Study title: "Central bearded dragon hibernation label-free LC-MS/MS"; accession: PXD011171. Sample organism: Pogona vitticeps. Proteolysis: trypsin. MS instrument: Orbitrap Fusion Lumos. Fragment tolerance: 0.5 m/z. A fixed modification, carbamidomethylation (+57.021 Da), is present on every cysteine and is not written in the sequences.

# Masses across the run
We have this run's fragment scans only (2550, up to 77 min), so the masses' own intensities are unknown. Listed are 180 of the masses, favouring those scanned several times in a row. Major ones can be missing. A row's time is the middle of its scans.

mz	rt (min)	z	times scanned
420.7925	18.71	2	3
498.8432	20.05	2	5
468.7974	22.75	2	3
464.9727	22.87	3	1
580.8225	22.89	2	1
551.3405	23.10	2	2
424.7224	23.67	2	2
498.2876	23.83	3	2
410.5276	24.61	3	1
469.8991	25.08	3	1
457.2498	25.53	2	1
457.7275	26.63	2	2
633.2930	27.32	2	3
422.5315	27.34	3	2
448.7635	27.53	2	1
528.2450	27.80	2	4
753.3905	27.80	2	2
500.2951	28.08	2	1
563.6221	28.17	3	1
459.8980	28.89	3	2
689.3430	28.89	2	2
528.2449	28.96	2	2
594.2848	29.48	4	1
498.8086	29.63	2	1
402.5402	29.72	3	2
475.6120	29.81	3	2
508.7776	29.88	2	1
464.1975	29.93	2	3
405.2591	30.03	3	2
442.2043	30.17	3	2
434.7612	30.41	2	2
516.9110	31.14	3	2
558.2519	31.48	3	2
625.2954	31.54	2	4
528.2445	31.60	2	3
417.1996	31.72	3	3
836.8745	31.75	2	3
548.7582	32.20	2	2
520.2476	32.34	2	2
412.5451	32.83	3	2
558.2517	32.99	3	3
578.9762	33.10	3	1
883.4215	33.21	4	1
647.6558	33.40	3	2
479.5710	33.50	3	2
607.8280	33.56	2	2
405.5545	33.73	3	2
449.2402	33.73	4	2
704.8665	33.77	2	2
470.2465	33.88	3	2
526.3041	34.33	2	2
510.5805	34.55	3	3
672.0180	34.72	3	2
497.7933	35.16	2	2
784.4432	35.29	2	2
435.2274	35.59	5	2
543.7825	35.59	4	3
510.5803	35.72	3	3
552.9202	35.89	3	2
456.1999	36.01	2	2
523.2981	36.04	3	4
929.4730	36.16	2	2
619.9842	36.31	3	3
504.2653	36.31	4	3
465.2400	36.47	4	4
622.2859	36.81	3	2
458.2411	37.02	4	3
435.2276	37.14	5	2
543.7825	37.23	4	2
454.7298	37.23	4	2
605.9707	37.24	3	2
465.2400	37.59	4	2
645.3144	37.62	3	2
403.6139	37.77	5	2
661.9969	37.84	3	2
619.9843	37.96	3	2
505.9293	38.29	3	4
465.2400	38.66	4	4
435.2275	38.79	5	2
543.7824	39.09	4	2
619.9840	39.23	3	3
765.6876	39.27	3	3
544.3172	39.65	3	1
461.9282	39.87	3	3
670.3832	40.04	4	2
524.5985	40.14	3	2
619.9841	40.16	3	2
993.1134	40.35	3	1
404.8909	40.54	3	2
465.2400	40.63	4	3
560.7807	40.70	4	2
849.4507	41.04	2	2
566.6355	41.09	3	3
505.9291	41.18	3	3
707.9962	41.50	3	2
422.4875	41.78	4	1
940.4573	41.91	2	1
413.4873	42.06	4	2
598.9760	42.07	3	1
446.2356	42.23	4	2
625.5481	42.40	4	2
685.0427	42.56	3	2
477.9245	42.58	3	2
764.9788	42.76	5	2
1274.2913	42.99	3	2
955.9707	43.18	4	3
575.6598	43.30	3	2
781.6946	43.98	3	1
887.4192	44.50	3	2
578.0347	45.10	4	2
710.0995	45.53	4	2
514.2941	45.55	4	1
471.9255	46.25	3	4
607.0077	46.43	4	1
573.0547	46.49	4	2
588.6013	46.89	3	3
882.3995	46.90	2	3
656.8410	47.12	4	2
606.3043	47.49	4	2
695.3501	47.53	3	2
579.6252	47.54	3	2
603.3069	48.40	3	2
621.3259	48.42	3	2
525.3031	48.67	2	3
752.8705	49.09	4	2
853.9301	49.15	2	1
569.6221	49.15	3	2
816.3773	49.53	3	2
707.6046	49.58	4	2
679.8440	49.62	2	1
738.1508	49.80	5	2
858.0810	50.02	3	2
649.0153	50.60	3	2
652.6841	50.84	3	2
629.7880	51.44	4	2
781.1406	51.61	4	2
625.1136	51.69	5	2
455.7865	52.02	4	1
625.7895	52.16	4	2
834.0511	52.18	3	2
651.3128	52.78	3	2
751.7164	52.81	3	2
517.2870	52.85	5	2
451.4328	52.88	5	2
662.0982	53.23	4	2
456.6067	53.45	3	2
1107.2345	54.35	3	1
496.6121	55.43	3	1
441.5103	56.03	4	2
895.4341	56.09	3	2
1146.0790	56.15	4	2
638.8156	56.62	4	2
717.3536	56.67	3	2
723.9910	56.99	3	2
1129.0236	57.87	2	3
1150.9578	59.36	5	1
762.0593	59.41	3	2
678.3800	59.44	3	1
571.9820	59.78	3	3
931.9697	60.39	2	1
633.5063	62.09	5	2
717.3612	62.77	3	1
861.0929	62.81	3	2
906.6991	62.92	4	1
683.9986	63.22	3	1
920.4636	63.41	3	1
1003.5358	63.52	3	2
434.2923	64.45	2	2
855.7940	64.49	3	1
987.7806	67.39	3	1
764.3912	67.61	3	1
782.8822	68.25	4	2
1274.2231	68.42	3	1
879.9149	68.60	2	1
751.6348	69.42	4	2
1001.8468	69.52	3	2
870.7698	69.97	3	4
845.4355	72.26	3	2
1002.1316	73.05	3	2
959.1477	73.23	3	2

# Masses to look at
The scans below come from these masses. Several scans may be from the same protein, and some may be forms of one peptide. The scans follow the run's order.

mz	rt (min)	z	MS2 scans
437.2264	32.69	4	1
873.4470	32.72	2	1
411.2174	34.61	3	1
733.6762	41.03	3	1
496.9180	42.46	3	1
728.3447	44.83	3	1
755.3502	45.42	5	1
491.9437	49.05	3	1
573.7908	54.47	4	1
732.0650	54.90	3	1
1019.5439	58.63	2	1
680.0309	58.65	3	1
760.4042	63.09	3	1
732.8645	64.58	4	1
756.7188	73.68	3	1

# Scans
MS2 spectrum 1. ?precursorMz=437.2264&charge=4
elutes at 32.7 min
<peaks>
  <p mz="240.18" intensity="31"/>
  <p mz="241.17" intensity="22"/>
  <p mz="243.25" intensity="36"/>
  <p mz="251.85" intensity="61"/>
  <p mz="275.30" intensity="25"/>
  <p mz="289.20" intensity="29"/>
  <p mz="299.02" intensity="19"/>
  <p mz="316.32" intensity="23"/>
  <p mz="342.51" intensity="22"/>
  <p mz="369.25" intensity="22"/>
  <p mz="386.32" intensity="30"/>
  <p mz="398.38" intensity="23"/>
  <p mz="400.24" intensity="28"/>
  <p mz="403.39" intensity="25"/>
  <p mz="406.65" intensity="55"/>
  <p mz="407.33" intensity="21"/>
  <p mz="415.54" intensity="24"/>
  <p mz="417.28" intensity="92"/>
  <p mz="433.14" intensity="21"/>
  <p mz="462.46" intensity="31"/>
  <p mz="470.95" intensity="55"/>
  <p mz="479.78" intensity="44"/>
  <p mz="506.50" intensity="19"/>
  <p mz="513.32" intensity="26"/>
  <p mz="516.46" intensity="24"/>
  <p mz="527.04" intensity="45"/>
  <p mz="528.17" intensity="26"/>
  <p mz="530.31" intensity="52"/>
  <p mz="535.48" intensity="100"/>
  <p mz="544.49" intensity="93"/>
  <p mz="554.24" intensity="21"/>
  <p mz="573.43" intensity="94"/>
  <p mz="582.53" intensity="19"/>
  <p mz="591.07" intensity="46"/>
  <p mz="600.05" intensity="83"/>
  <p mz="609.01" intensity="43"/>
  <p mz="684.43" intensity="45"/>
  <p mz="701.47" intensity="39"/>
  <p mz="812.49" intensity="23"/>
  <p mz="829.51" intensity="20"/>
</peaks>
Assignments: y_2 +KK = 275.30, y_3 +Q = 403.39, y_4 +L = 516.46, y_5 +G = 573.43, y_6 +Q = 701.47, y_7 +Q = 829.51, y_7++ = 415.54, y_8++ +E = 479.78, y_9++ +E = 544.49, y_10++ +E = 609.01, b_2 +CK = 289.20, b_3 +Q = 417.28, b_4 +L = 530.31, y_3-NH3 = 386.32, y_7-NH3 = 812.49, b_3-NH3 = 400.24, b_4-NH3 = 513.32, precursor-H2O++++ = 433.14
Leading candidate: CKQLEEEQQGLQKK
Probability: 99%

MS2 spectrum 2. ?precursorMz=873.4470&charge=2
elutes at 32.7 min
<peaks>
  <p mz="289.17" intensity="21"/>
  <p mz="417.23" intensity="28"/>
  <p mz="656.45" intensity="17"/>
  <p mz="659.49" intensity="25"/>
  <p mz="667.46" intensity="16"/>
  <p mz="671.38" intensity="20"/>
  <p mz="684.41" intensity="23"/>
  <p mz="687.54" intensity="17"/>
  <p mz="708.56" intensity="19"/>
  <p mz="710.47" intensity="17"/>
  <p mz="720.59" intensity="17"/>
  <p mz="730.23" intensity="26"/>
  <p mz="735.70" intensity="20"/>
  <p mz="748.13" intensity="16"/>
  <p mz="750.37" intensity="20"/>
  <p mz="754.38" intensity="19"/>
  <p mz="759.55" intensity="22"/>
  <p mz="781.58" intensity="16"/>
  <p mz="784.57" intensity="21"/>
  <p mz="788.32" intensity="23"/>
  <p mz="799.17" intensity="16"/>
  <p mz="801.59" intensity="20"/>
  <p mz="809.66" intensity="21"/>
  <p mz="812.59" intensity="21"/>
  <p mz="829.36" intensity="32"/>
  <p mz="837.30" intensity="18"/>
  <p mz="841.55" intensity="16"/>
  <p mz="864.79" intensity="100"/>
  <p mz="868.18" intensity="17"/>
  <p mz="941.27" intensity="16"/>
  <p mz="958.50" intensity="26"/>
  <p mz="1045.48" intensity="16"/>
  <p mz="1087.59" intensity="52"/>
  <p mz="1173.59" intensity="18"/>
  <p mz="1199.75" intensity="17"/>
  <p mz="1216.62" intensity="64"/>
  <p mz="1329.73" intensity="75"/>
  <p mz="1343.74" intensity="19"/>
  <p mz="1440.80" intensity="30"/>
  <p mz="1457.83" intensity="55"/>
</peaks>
Same neutral mass as scan 1, in a different charge state and at about the same time. Recurring here: that scan's b_2, b_3 and y_7.
Assignments: y_7 = 829.36, y_8 +E = 958.50, y_9 +E = 1087.59, y_10 +E = 1216.62, y_11 +L = 1329.73, y_12 +Q = 1457.83, b_2 +CK = 289.17, b_3 +Q = 417.23, b_5 +LE = 659.49, b_6 +E = 788.32, b_8 +EQ = 1045.48, b_9 +Q = 1173.59, b_11 +GL = 1343.74, y_6-NH3 = 684.41, y_7-NH3 = 812.59, y_11-H2O++ = 656.45, y_12-NH3 = 1440.80, y_12-H2O++ = 720.59, y_13-H2O++ = 784.57, precursor-H2O++ = 864.79
Leading candidate: CKQLEEEQQGLQKK
Probability: 99%

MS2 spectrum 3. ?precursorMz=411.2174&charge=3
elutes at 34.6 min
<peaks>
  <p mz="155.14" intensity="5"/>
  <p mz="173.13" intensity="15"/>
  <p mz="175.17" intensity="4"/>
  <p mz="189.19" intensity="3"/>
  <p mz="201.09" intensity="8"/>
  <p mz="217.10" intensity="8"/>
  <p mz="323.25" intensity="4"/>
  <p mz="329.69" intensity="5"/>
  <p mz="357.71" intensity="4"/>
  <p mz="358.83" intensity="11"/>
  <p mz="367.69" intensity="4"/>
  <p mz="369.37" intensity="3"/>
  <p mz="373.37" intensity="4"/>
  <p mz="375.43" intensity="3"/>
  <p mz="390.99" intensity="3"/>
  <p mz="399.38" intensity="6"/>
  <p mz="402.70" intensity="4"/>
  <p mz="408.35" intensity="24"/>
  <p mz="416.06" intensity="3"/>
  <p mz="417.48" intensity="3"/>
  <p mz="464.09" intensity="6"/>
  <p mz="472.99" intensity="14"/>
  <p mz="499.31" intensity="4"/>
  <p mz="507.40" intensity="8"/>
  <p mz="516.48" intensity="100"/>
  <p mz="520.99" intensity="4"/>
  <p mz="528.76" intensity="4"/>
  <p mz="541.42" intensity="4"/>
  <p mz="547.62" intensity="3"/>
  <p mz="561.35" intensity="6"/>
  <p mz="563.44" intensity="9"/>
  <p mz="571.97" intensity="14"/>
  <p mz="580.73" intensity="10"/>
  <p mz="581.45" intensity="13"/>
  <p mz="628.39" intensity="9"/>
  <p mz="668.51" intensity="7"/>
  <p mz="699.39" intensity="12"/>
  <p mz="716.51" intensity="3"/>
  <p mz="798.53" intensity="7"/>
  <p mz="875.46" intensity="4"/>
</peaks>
Assignments: y_1 +R = 175.17, y_5++ = 323.25, y_6 +A = 716.51, y_6++ = 358.83, y_7++ +V = 408.35, y_8++ +E = 472.99, y_9++ +S = 516.48, y_10++ +E = 580.73, b_2 +AE = 201.09, y_4-NH3 = 541.42, y_5-NH3 = 628.39, y_6-NH3 = 699.39, y_10-H2O++ = 571.97, a_2 = 173.13
Leading candidate: AESEVASLNRR
Probability: 99%

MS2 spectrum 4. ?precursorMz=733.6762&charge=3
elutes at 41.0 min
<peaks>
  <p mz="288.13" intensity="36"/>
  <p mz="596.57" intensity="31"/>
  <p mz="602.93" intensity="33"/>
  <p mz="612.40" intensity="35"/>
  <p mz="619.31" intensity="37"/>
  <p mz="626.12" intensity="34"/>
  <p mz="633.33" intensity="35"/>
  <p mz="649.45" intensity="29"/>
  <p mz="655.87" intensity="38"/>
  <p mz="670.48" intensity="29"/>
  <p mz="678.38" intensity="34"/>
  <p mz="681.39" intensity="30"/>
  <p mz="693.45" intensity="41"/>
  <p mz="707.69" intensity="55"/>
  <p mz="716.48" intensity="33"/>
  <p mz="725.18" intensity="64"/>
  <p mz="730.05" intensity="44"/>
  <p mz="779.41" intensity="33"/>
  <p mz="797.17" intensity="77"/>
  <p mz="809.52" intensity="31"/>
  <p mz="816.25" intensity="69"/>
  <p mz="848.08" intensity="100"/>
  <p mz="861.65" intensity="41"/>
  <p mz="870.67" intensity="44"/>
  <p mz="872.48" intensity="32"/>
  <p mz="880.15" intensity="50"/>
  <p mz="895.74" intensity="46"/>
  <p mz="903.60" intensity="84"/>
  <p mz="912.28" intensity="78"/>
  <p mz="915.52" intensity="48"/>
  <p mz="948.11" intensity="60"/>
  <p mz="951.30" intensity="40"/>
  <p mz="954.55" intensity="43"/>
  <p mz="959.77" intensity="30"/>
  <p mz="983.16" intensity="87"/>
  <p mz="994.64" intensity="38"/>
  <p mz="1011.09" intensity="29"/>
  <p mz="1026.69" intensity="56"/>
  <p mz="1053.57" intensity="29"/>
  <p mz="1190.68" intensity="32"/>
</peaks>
Assignments: y_6 = 612.40, y_8 +WR = 954.55, y_9 +V = 1053.57, y_10 +H = 1190.68, y_14++ = 797.17, y_15++ +T = 848.08, y_16++ +Q = 912.28, y_18++ +AA = 983.16, y_18+++ = 655.87, y_19++ +S = 1026.69, b_13++ = 716.48
Leading candidate: FSAAQTGM[Oxidation]QAHVWRPGSSQH
Probability: 99%

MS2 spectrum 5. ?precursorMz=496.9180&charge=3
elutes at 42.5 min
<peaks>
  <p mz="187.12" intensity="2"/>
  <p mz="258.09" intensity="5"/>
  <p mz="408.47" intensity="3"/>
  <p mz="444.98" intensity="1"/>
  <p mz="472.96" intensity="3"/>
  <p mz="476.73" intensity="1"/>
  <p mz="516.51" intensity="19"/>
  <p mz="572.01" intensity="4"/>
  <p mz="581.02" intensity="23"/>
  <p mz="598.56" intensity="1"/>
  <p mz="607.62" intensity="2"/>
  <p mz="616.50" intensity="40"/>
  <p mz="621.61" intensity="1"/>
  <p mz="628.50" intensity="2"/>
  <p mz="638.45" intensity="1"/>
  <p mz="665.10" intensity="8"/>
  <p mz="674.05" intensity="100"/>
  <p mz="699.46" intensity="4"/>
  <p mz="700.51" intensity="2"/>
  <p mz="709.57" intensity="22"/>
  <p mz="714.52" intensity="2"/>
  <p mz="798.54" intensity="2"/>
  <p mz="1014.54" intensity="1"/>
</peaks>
Relative to scan 3, this peptide measures about 257.10 Da heavier. Recurring here: that scan's y_7++, y_9++ and y_10++.
Assignments: y_7++ = 408.47, y_9++ +SE = 516.51, y_10++ +E = 581.02, y_11++ +A = 616.50, y_13++ +AD = 709.57, b_3 +AAD = 258.09, b_7 or y_12++ = 674.05
Leading candidate: AADAESEVASLNRR
Probability: 99%

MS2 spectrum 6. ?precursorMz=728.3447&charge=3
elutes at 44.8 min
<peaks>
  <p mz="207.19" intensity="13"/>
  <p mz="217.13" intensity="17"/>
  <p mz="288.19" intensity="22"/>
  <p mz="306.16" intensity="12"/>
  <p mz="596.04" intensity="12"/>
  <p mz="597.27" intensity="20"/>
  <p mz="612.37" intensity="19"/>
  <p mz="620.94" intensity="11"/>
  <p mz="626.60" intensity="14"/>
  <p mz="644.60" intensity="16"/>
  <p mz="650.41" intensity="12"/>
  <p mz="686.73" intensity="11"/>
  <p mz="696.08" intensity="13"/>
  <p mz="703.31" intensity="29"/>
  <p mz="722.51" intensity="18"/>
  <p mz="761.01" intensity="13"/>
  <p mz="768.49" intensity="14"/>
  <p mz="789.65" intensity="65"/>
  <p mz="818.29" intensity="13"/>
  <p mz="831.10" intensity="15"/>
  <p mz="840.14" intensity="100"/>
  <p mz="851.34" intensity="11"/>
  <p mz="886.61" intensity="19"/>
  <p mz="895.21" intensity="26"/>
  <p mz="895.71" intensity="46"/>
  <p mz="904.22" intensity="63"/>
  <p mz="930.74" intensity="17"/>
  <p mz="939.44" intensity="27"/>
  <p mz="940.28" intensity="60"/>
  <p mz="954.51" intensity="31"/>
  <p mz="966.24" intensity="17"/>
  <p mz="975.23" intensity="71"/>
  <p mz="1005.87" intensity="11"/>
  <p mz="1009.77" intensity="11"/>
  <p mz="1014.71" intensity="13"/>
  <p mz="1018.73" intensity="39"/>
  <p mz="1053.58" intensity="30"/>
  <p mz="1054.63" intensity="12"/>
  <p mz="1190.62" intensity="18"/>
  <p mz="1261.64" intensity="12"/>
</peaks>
Compared with scan 4, this peptide measures about 15.99 Da lighter. Shared peaks include that scan's y_6, y_8, y_9 and y_10. Moved by the same mass, divided by the ion's charge: scan 4's y_14++ to 789.65, y_15++ to 840.14, y_16++ to 904.22, y_18++ to 975.23, y_18+++ to 650.41.
Assignments: y_6 = 612.37, y_7 +R = 768.49, y_8 +W = 954.51, y_9 +V = 1053.58, y_10 +H = 1190.62, y_10++ = 596.04, y_11 +A = 1261.64, y_13++ +MQ = 761.01, y_14++ +G = 789.65, y_15++ +T = 840.14, y_16++ +Q = 904.22, y_17++ +A = 939.44, y_18++ +A = 975.23, y_18+++ = 650.41, y_19++ +S = 1018.73, b_3 +FSA = 306.16, b_19++ = 1014.71, y_15-H2O++ = 831.10, y_16-H2O++ = 895.21, y_18-H2O++ = 966.24, y_19-H2O++ = 1009.77, b_2-H2O = 217.13, b_3-H2O = 288.19, a_2 = 207.19, precursor-H2O+++ = 722.51, y_9 13C = 1054.63
Leading candidate: FSAAQTGMQAHVWRPGSSQH
Probability: 99%

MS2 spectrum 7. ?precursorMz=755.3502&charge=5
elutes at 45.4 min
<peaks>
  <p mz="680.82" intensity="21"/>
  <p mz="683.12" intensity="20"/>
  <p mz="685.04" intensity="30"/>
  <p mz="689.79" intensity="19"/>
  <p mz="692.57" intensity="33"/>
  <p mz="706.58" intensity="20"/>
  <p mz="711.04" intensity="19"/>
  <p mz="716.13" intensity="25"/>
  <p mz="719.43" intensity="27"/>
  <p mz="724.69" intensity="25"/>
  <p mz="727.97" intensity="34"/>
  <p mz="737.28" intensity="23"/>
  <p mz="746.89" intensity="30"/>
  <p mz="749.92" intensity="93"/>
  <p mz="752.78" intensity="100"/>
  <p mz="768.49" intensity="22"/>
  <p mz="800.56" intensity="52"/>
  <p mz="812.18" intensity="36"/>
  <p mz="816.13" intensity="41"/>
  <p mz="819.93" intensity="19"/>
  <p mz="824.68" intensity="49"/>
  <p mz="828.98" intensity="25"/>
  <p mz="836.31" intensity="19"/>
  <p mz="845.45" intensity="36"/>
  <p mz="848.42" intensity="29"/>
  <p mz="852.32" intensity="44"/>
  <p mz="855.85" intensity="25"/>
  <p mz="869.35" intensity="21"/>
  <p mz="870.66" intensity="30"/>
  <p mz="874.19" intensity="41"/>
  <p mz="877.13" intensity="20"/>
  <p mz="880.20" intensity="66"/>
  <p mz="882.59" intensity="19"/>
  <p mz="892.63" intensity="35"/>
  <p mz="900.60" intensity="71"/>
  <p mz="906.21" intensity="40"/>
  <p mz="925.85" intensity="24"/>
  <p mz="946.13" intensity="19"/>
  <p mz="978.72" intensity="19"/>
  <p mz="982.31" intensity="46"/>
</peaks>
Assignments: y_6 = 768.49, y_16++ = 900.60, y_17++ +Y = 982.31, b_12++ = 680.82, b_16++ = 906.21
Leading candidate: QKHLENITSPPDSEAYYAETDSDADNIAQEKHR
Probability: 90%

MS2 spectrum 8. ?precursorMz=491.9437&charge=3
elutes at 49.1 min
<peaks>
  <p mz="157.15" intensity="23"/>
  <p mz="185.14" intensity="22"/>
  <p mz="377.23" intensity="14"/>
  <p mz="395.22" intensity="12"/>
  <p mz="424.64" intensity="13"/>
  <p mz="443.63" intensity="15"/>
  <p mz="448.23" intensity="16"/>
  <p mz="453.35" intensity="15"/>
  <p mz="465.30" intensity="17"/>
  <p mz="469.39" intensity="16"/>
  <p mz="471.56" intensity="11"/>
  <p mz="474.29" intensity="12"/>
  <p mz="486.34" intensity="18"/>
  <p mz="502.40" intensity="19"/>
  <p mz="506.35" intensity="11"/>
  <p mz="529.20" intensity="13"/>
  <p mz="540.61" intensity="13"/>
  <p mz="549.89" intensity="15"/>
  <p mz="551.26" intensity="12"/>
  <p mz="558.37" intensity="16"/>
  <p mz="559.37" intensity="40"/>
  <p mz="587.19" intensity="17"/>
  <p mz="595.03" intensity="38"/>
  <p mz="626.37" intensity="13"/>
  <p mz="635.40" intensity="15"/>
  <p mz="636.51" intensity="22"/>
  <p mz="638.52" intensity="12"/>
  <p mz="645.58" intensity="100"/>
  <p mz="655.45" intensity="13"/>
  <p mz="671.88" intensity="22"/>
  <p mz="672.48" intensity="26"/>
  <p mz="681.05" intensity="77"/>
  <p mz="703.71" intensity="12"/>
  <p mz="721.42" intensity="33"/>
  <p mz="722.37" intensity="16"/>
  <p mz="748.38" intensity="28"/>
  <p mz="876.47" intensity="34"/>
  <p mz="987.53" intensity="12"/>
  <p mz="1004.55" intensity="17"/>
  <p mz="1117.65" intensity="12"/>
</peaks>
Assignments: y_3 +TEK = 377.23, y_4 +E = 506.35, y_5 +E = 635.40, y_6 +L = 748.38, y_7 +K = 876.47, y_8 +Q = 1004.55, y_9 +L = 1117.65, y_9++ = 559.37, y_10++ +A = 595.03, y_11++ +T = 645.58, y_12++ +A = 681.05, b_2 +LA = 185.14, y_8-NH3 = 987.53, y_11-H2O++ = 636.51, y_12-H2O++ = 671.88, b_12-H2O++ = 655.45, a_2 = 157.15, precursor-H2O+++ = 486.34
Leading candidate: LATALQKLEETEK
Probability: 99%

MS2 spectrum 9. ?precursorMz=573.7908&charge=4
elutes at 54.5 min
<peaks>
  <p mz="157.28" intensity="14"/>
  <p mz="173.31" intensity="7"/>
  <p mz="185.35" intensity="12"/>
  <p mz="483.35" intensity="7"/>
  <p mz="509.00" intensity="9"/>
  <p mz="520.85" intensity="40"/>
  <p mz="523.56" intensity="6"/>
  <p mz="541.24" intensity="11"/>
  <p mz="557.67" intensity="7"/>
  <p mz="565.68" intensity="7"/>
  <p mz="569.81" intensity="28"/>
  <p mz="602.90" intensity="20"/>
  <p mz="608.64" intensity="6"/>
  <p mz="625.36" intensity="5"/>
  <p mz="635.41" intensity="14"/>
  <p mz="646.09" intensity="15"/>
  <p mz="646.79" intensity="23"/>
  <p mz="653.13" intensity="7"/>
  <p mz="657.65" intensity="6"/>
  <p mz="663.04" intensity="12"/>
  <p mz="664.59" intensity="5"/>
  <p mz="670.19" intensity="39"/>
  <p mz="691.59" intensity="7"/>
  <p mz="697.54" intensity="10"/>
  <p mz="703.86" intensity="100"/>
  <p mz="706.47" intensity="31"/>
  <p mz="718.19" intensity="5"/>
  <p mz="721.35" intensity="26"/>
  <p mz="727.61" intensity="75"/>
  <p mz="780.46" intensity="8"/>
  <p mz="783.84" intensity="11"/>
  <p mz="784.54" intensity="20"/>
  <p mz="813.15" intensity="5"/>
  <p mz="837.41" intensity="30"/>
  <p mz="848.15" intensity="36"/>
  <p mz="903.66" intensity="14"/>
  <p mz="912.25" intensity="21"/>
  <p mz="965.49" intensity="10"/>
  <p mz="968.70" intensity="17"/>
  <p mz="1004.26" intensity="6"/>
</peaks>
Assignments: y_5 = 635.41, y_6 +A = 706.47, y_7 +M = 837.41, y_8 +K = 965.49, y_8++ = 483.35, y_11++ +ETE = 663.04, y_12++ +E = 727.61, y_13++ +L = 783.84, y_14++ +K = 848.15, y_15++ +Q = 912.25, y_15+++ = 608.64, y_16+++ +L = 646.09, y_17++ +A = 1004.26, b_2 +LA = 185.35, b_12++ = 664.59, a_2 or y_1-H2O = 157.28, b_9 or y_16++ = 968.70
Leading candidate: LATALQKLEETEKMADESER
Probability: 99%

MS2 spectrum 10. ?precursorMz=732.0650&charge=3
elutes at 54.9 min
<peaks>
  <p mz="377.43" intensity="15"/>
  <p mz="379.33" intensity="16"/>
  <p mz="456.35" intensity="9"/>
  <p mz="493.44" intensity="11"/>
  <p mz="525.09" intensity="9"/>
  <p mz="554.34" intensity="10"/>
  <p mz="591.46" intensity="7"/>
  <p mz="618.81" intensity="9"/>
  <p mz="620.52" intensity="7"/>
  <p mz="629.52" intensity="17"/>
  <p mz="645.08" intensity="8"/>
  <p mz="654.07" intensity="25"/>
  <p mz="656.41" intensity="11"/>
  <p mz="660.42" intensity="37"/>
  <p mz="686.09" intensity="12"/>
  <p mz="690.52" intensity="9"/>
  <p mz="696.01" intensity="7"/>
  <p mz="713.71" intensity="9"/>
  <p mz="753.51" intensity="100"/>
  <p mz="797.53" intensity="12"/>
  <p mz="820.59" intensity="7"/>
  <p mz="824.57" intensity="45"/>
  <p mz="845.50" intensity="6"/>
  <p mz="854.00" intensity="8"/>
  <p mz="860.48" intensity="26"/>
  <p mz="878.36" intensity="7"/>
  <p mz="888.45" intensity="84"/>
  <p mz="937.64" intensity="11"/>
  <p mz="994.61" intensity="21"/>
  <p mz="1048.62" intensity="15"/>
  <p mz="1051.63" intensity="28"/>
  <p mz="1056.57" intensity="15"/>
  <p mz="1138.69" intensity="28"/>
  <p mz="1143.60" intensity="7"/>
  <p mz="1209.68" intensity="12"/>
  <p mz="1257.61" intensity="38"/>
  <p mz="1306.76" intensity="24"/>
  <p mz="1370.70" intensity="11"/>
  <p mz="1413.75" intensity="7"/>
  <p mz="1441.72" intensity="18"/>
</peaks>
Assignments: y_4 = 456.35, y_6 +TV = 656.41, y_7 +P = 753.51, y_7++ = 377.43, y_8 +A = 824.57, y_9 +L = 937.64, y_10 +G = 994.61, y_11 +G = 1051.63, y_12 +S = 1138.69, y_13 +A = 1209.68, y_14 +P = 1306.76, y_14++ = 654.07, b_6 = 660.42, b_7++ +P = 379.33, b_8 +M = 888.45, b_9++ +P = 493.44, b_10 +A = 1056.57, b_11 +S = 1143.60, b_13 +GG = 1257.61, b_13++ = 629.52, b_14 +L = 1370.70, b_14++ = 686.09, b_15 +A = 1441.72, b_17++ +PT = 820.59, y_14-H2O++ = 645.08, b_13-H2O++ = 620.52, a_8 = 860.48, a_15 = 1413.75
Leading candidate: RFSTPAPMPASGGLAPTVLAPR
Probability: 99%

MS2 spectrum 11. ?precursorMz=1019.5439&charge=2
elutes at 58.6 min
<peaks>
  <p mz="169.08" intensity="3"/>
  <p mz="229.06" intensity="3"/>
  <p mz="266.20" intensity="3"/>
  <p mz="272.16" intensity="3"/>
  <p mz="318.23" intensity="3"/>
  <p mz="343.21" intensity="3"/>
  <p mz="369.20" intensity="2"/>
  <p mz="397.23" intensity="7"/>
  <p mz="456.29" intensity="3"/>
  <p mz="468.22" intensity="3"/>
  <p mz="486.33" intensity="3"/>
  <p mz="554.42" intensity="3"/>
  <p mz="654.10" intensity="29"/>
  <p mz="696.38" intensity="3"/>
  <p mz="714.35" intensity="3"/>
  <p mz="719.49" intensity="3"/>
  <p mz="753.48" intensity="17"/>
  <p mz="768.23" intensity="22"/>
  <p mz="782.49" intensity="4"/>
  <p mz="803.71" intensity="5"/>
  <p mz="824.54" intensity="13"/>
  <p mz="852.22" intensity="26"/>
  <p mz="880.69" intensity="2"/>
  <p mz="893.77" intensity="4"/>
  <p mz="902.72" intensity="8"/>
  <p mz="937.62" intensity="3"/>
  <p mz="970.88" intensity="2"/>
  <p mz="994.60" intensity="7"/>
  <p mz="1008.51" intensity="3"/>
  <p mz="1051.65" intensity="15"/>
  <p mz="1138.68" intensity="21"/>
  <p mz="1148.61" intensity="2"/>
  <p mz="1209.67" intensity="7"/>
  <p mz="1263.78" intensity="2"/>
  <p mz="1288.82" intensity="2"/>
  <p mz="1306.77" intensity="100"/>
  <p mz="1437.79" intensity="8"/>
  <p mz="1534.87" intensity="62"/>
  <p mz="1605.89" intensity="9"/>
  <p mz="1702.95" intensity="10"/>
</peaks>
Relative to scan 10, this peptide measures about 156.10 Da lighter. Shared peaks include scan 10's y_8, y_9, y_10, y_11, y_12, y_13, y_14 and y_14++.
Assignments: y_2 +PR = 272.16, y_3 +A = 343.21, y_4 +L = 456.29, y_7 +PTV = 753.48, y_8 +A = 824.54, y_9 +L = 937.62, y_10 +G = 994.60, y_11 +G = 1051.65, y_12 +S = 1138.68, y_13 +A = 1209.67, y_14 +P = 1306.77, y_14++ = 654.10, y_15 +M = 1437.79, y_15++ = 719.49, y_16 +P = 1534.87, y_16++ = 768.23, y_17 +A = 1605.89, y_17++ = 803.71, y_18 +P = 1702.95, y_18++ = 852.22, y_19++ +T = 902.72, y_14-H2O = 1288.82, b_3-H2O = 318.23, b_5-H2O = 486.33, b_7-H2O = 714.35
Leading candidate: FSTPAPMPASGGLAPTVLAPR
Probability: 99%

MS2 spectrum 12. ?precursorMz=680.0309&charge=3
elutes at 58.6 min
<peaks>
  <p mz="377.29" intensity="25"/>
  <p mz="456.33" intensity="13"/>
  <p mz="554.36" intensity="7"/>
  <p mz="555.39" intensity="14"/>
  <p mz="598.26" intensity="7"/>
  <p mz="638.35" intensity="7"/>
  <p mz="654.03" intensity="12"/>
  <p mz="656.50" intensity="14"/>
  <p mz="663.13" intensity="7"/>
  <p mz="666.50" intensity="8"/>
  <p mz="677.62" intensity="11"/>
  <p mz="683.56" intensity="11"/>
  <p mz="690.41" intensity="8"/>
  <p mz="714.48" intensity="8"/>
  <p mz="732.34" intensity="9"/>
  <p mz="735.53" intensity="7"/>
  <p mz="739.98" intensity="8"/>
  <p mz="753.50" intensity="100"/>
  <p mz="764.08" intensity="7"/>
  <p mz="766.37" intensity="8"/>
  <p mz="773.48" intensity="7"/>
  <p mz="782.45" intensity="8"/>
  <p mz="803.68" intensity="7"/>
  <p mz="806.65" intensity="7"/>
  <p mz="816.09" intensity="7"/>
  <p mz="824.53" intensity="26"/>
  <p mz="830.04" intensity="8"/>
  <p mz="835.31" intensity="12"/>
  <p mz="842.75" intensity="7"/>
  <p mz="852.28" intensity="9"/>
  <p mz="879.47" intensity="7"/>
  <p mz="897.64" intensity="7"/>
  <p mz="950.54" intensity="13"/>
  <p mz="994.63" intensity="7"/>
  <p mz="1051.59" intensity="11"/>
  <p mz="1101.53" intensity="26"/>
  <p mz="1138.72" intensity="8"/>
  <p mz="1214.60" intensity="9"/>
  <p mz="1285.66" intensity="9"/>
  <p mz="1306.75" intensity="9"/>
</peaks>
Same neutral mass as scan 11, in a different charge state and at about the same time. The peaks in common include scan 11's y_8, y_10, y_11, y_12, y_14, y_14++, y_17++ and y_18++.
Assignments: y_4 = 456.33, y_5 +V = 555.39, y_6 +T = 656.50, y_7 +P = 753.50, y_7++ = 377.29, y_8 +A = 824.53, y_10 +GL = 994.63, y_11 +G = 1051.59, y_12 +S = 1138.72, y_14 +PA = 1306.75, y_14++ = 654.03, y_17++ +APM = 803.68, y_18++ +P = 852.28, b_7 = 732.34, b_12 = 1101.53, b_13 +L = 1214.60, b_14 +A = 1285.66, y_6-H2O = 638.35, y_7-H2O = 735.53, y_8-H2O = 806.65
Leading candidate: FSTPAPMPASGGLAPTVLAPR
Probability: 99%

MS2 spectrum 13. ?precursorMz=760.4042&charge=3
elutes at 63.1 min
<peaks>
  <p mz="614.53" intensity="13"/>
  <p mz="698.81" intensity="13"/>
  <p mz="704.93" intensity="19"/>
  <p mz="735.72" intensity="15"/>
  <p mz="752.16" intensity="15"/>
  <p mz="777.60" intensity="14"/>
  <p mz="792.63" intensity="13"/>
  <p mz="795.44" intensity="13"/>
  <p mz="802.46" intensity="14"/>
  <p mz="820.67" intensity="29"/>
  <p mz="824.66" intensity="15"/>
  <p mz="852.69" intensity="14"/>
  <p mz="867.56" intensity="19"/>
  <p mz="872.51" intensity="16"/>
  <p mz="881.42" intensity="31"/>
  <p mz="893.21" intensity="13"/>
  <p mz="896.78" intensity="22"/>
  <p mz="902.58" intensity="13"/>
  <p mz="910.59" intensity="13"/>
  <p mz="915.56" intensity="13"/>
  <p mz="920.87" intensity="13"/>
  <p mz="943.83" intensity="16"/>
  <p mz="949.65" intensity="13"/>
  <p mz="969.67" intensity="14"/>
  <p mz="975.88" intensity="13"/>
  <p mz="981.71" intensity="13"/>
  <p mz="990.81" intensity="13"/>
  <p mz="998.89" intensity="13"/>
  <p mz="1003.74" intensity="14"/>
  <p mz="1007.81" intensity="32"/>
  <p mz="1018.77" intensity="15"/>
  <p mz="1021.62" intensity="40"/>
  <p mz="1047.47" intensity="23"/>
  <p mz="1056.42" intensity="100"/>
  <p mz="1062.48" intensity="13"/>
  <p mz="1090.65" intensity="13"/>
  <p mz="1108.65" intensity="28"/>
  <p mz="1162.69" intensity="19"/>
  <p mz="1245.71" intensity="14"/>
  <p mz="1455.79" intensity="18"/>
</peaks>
Assignments: y_6 = 614.53, y_7 +Y = 777.60, y_9 +PF = 1021.62, y_10 +S = 1108.65, y_11 +H = 1245.71, y_13 +PL = 1455.79, y_16++ +AYN = 902.58, y_18++ +PI = 1007.81, y_19++ +P = 1056.42, b_14++ = 752.16, y_10-H2O = 1090.65, b_15-H2O++ or b_8 = 824.66
Leading candidate: APPPIAYNPLHSPFYPLAASR
Probability: 90%

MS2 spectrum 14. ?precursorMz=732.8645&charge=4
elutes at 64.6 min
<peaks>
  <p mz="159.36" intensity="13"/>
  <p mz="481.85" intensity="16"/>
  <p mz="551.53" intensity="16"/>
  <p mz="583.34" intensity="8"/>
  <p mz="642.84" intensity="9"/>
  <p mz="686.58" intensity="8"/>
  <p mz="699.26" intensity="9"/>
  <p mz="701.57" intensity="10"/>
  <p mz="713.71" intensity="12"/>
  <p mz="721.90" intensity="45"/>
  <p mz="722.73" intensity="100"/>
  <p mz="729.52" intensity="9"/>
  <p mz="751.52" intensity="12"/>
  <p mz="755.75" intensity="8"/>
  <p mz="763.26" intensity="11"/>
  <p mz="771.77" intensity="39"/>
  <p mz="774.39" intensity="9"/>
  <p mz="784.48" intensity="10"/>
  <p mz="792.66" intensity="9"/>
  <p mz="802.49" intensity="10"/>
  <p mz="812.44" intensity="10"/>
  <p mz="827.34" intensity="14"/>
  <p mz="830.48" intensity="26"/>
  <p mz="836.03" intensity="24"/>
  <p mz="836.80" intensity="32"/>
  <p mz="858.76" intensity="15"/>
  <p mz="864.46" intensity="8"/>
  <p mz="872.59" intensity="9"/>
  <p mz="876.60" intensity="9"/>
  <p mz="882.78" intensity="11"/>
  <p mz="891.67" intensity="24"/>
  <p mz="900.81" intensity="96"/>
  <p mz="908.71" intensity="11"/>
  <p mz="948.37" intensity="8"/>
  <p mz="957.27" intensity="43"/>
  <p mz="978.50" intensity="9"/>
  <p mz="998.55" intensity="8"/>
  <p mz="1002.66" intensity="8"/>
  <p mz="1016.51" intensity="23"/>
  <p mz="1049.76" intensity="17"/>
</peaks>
Assignments: y_5 = 701.57, y_9++ = 551.53, y_12++ +PED = 721.90, y_12+++ = 481.85, y_13++ +V = 771.77, y_14++ +E = 836.03, y_15++ +E = 900.81, y_16++ +L = 957.27, b_9 = 1016.51, b_14++ = 792.66, y_15-H2O++ = 891.67, b_8-H2O = 812.44, b_9-H2O = 998.55, a_8 = 802.49, b_8 or y_6 = 830.48
Leading candidate: ICALDGAEWLEEVPEDTAVERLKER
Probability: 90%

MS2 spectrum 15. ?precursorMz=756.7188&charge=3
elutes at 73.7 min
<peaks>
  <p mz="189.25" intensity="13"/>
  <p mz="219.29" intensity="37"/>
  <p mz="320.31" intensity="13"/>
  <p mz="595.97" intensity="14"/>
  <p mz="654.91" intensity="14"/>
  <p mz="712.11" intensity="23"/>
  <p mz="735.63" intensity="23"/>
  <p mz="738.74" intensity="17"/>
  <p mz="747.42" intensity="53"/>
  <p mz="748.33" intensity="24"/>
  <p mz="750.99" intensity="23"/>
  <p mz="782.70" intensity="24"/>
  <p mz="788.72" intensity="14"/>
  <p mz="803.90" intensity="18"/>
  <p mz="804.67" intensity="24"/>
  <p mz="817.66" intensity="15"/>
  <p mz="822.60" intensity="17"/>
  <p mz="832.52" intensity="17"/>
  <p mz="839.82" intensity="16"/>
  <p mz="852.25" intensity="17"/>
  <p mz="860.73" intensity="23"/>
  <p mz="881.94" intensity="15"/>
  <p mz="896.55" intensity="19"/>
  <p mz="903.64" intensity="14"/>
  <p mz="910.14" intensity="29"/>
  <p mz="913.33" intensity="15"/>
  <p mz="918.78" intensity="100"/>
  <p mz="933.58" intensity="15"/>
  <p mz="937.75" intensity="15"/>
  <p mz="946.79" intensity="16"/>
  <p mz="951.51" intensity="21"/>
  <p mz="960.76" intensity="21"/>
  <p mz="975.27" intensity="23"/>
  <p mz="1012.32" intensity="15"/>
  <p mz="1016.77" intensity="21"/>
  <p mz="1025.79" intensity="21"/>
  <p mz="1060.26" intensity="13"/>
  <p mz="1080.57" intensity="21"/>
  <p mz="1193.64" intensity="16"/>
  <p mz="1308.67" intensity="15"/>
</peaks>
Assignments: y_2 +SL = 219.29, y_3 +T = 320.31, y_9 = 960.76, b_6 = 735.63, b_7 +S = 822.60, b_8 +E = 951.51, b_9 +E = 1080.57, b_10 +L = 1193.64, b_11 +D = 1308.67, b_11++ = 654.91, b_12++ +N = 712.11, b_13++ +A = 747.42, b_14++ +L = 803.90, b_16++ +ND = 918.78, b_17++ +I = 975.27, b_18++ +T = 1025.79, b_8-H2O = 933.58, b_13-H2O++ = 738.74, b_15-H2O++ = 852.25, b_18-H2O++ = 1016.77, b_19-H2O++ or y_19-H2O++ = 1060.26, precursor-H2O+++ = 750.99
Leading candidate: MKYKAISEELDNALNDITSL
Probability: 99%

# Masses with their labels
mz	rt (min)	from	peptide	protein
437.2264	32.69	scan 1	CKQLEEEQQGLQKK	TPM2
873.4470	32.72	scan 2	CKQLEEEQQGLQKK	TPM2
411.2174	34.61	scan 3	AESEVASLNRR	TPM2
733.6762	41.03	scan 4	FSAAQTGM[Oxidation]QAHVWRPGSSQH	SYNPO2L
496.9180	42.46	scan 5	AADAESEVASLNRR	TPM2
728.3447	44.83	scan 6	FSAAQTGMQAHVWRPGSSQH	SYNPO2L
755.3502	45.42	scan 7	QKHLENITSPPDSEAYYAETDSDADNIAQEKHR	SYNPO2L
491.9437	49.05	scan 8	LATALQKLEETEK	TPM2
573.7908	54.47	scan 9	LATALQKLEETEKMADESER	TPM2
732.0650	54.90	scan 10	RFSTPAPMPASGGLAPTVLAPR	SYNPO2L
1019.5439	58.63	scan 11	FSTPAPMPASGGLAPTVLAPR	SYNPO2L
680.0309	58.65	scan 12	FSTPAPMPASGGLAPTVLAPR	SYNPO2L
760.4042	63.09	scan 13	APPPIAYNPLHSPFYPLAASR	SYNPO2L
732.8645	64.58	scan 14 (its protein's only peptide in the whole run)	ICALDGAEWLEEVPEDTAVERLKER	UBAC1 (rests on one peptide)
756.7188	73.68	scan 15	MKYKAISEELDNALNDITSL	TPM2

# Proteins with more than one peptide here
- Scans 1, 2, 3, 5, 8, 9 and 15: 6 peptides of Tropomyosin beta chain isoform X4 (TPM2, A0ABM5FUX8). These scans cover residues 36-49, 78-91, 106-125 and 265-284 of its 284 residues.
- Scans 4, 6, 7, 10, 11, 12 and 13: 5 peptides of Synaptopodin 2-like protein (SYNPO2L, A0A6J0TH30). These scans cover residues 146-178, 867-887, 968-989 and 1054-1073 of its 1073 residues.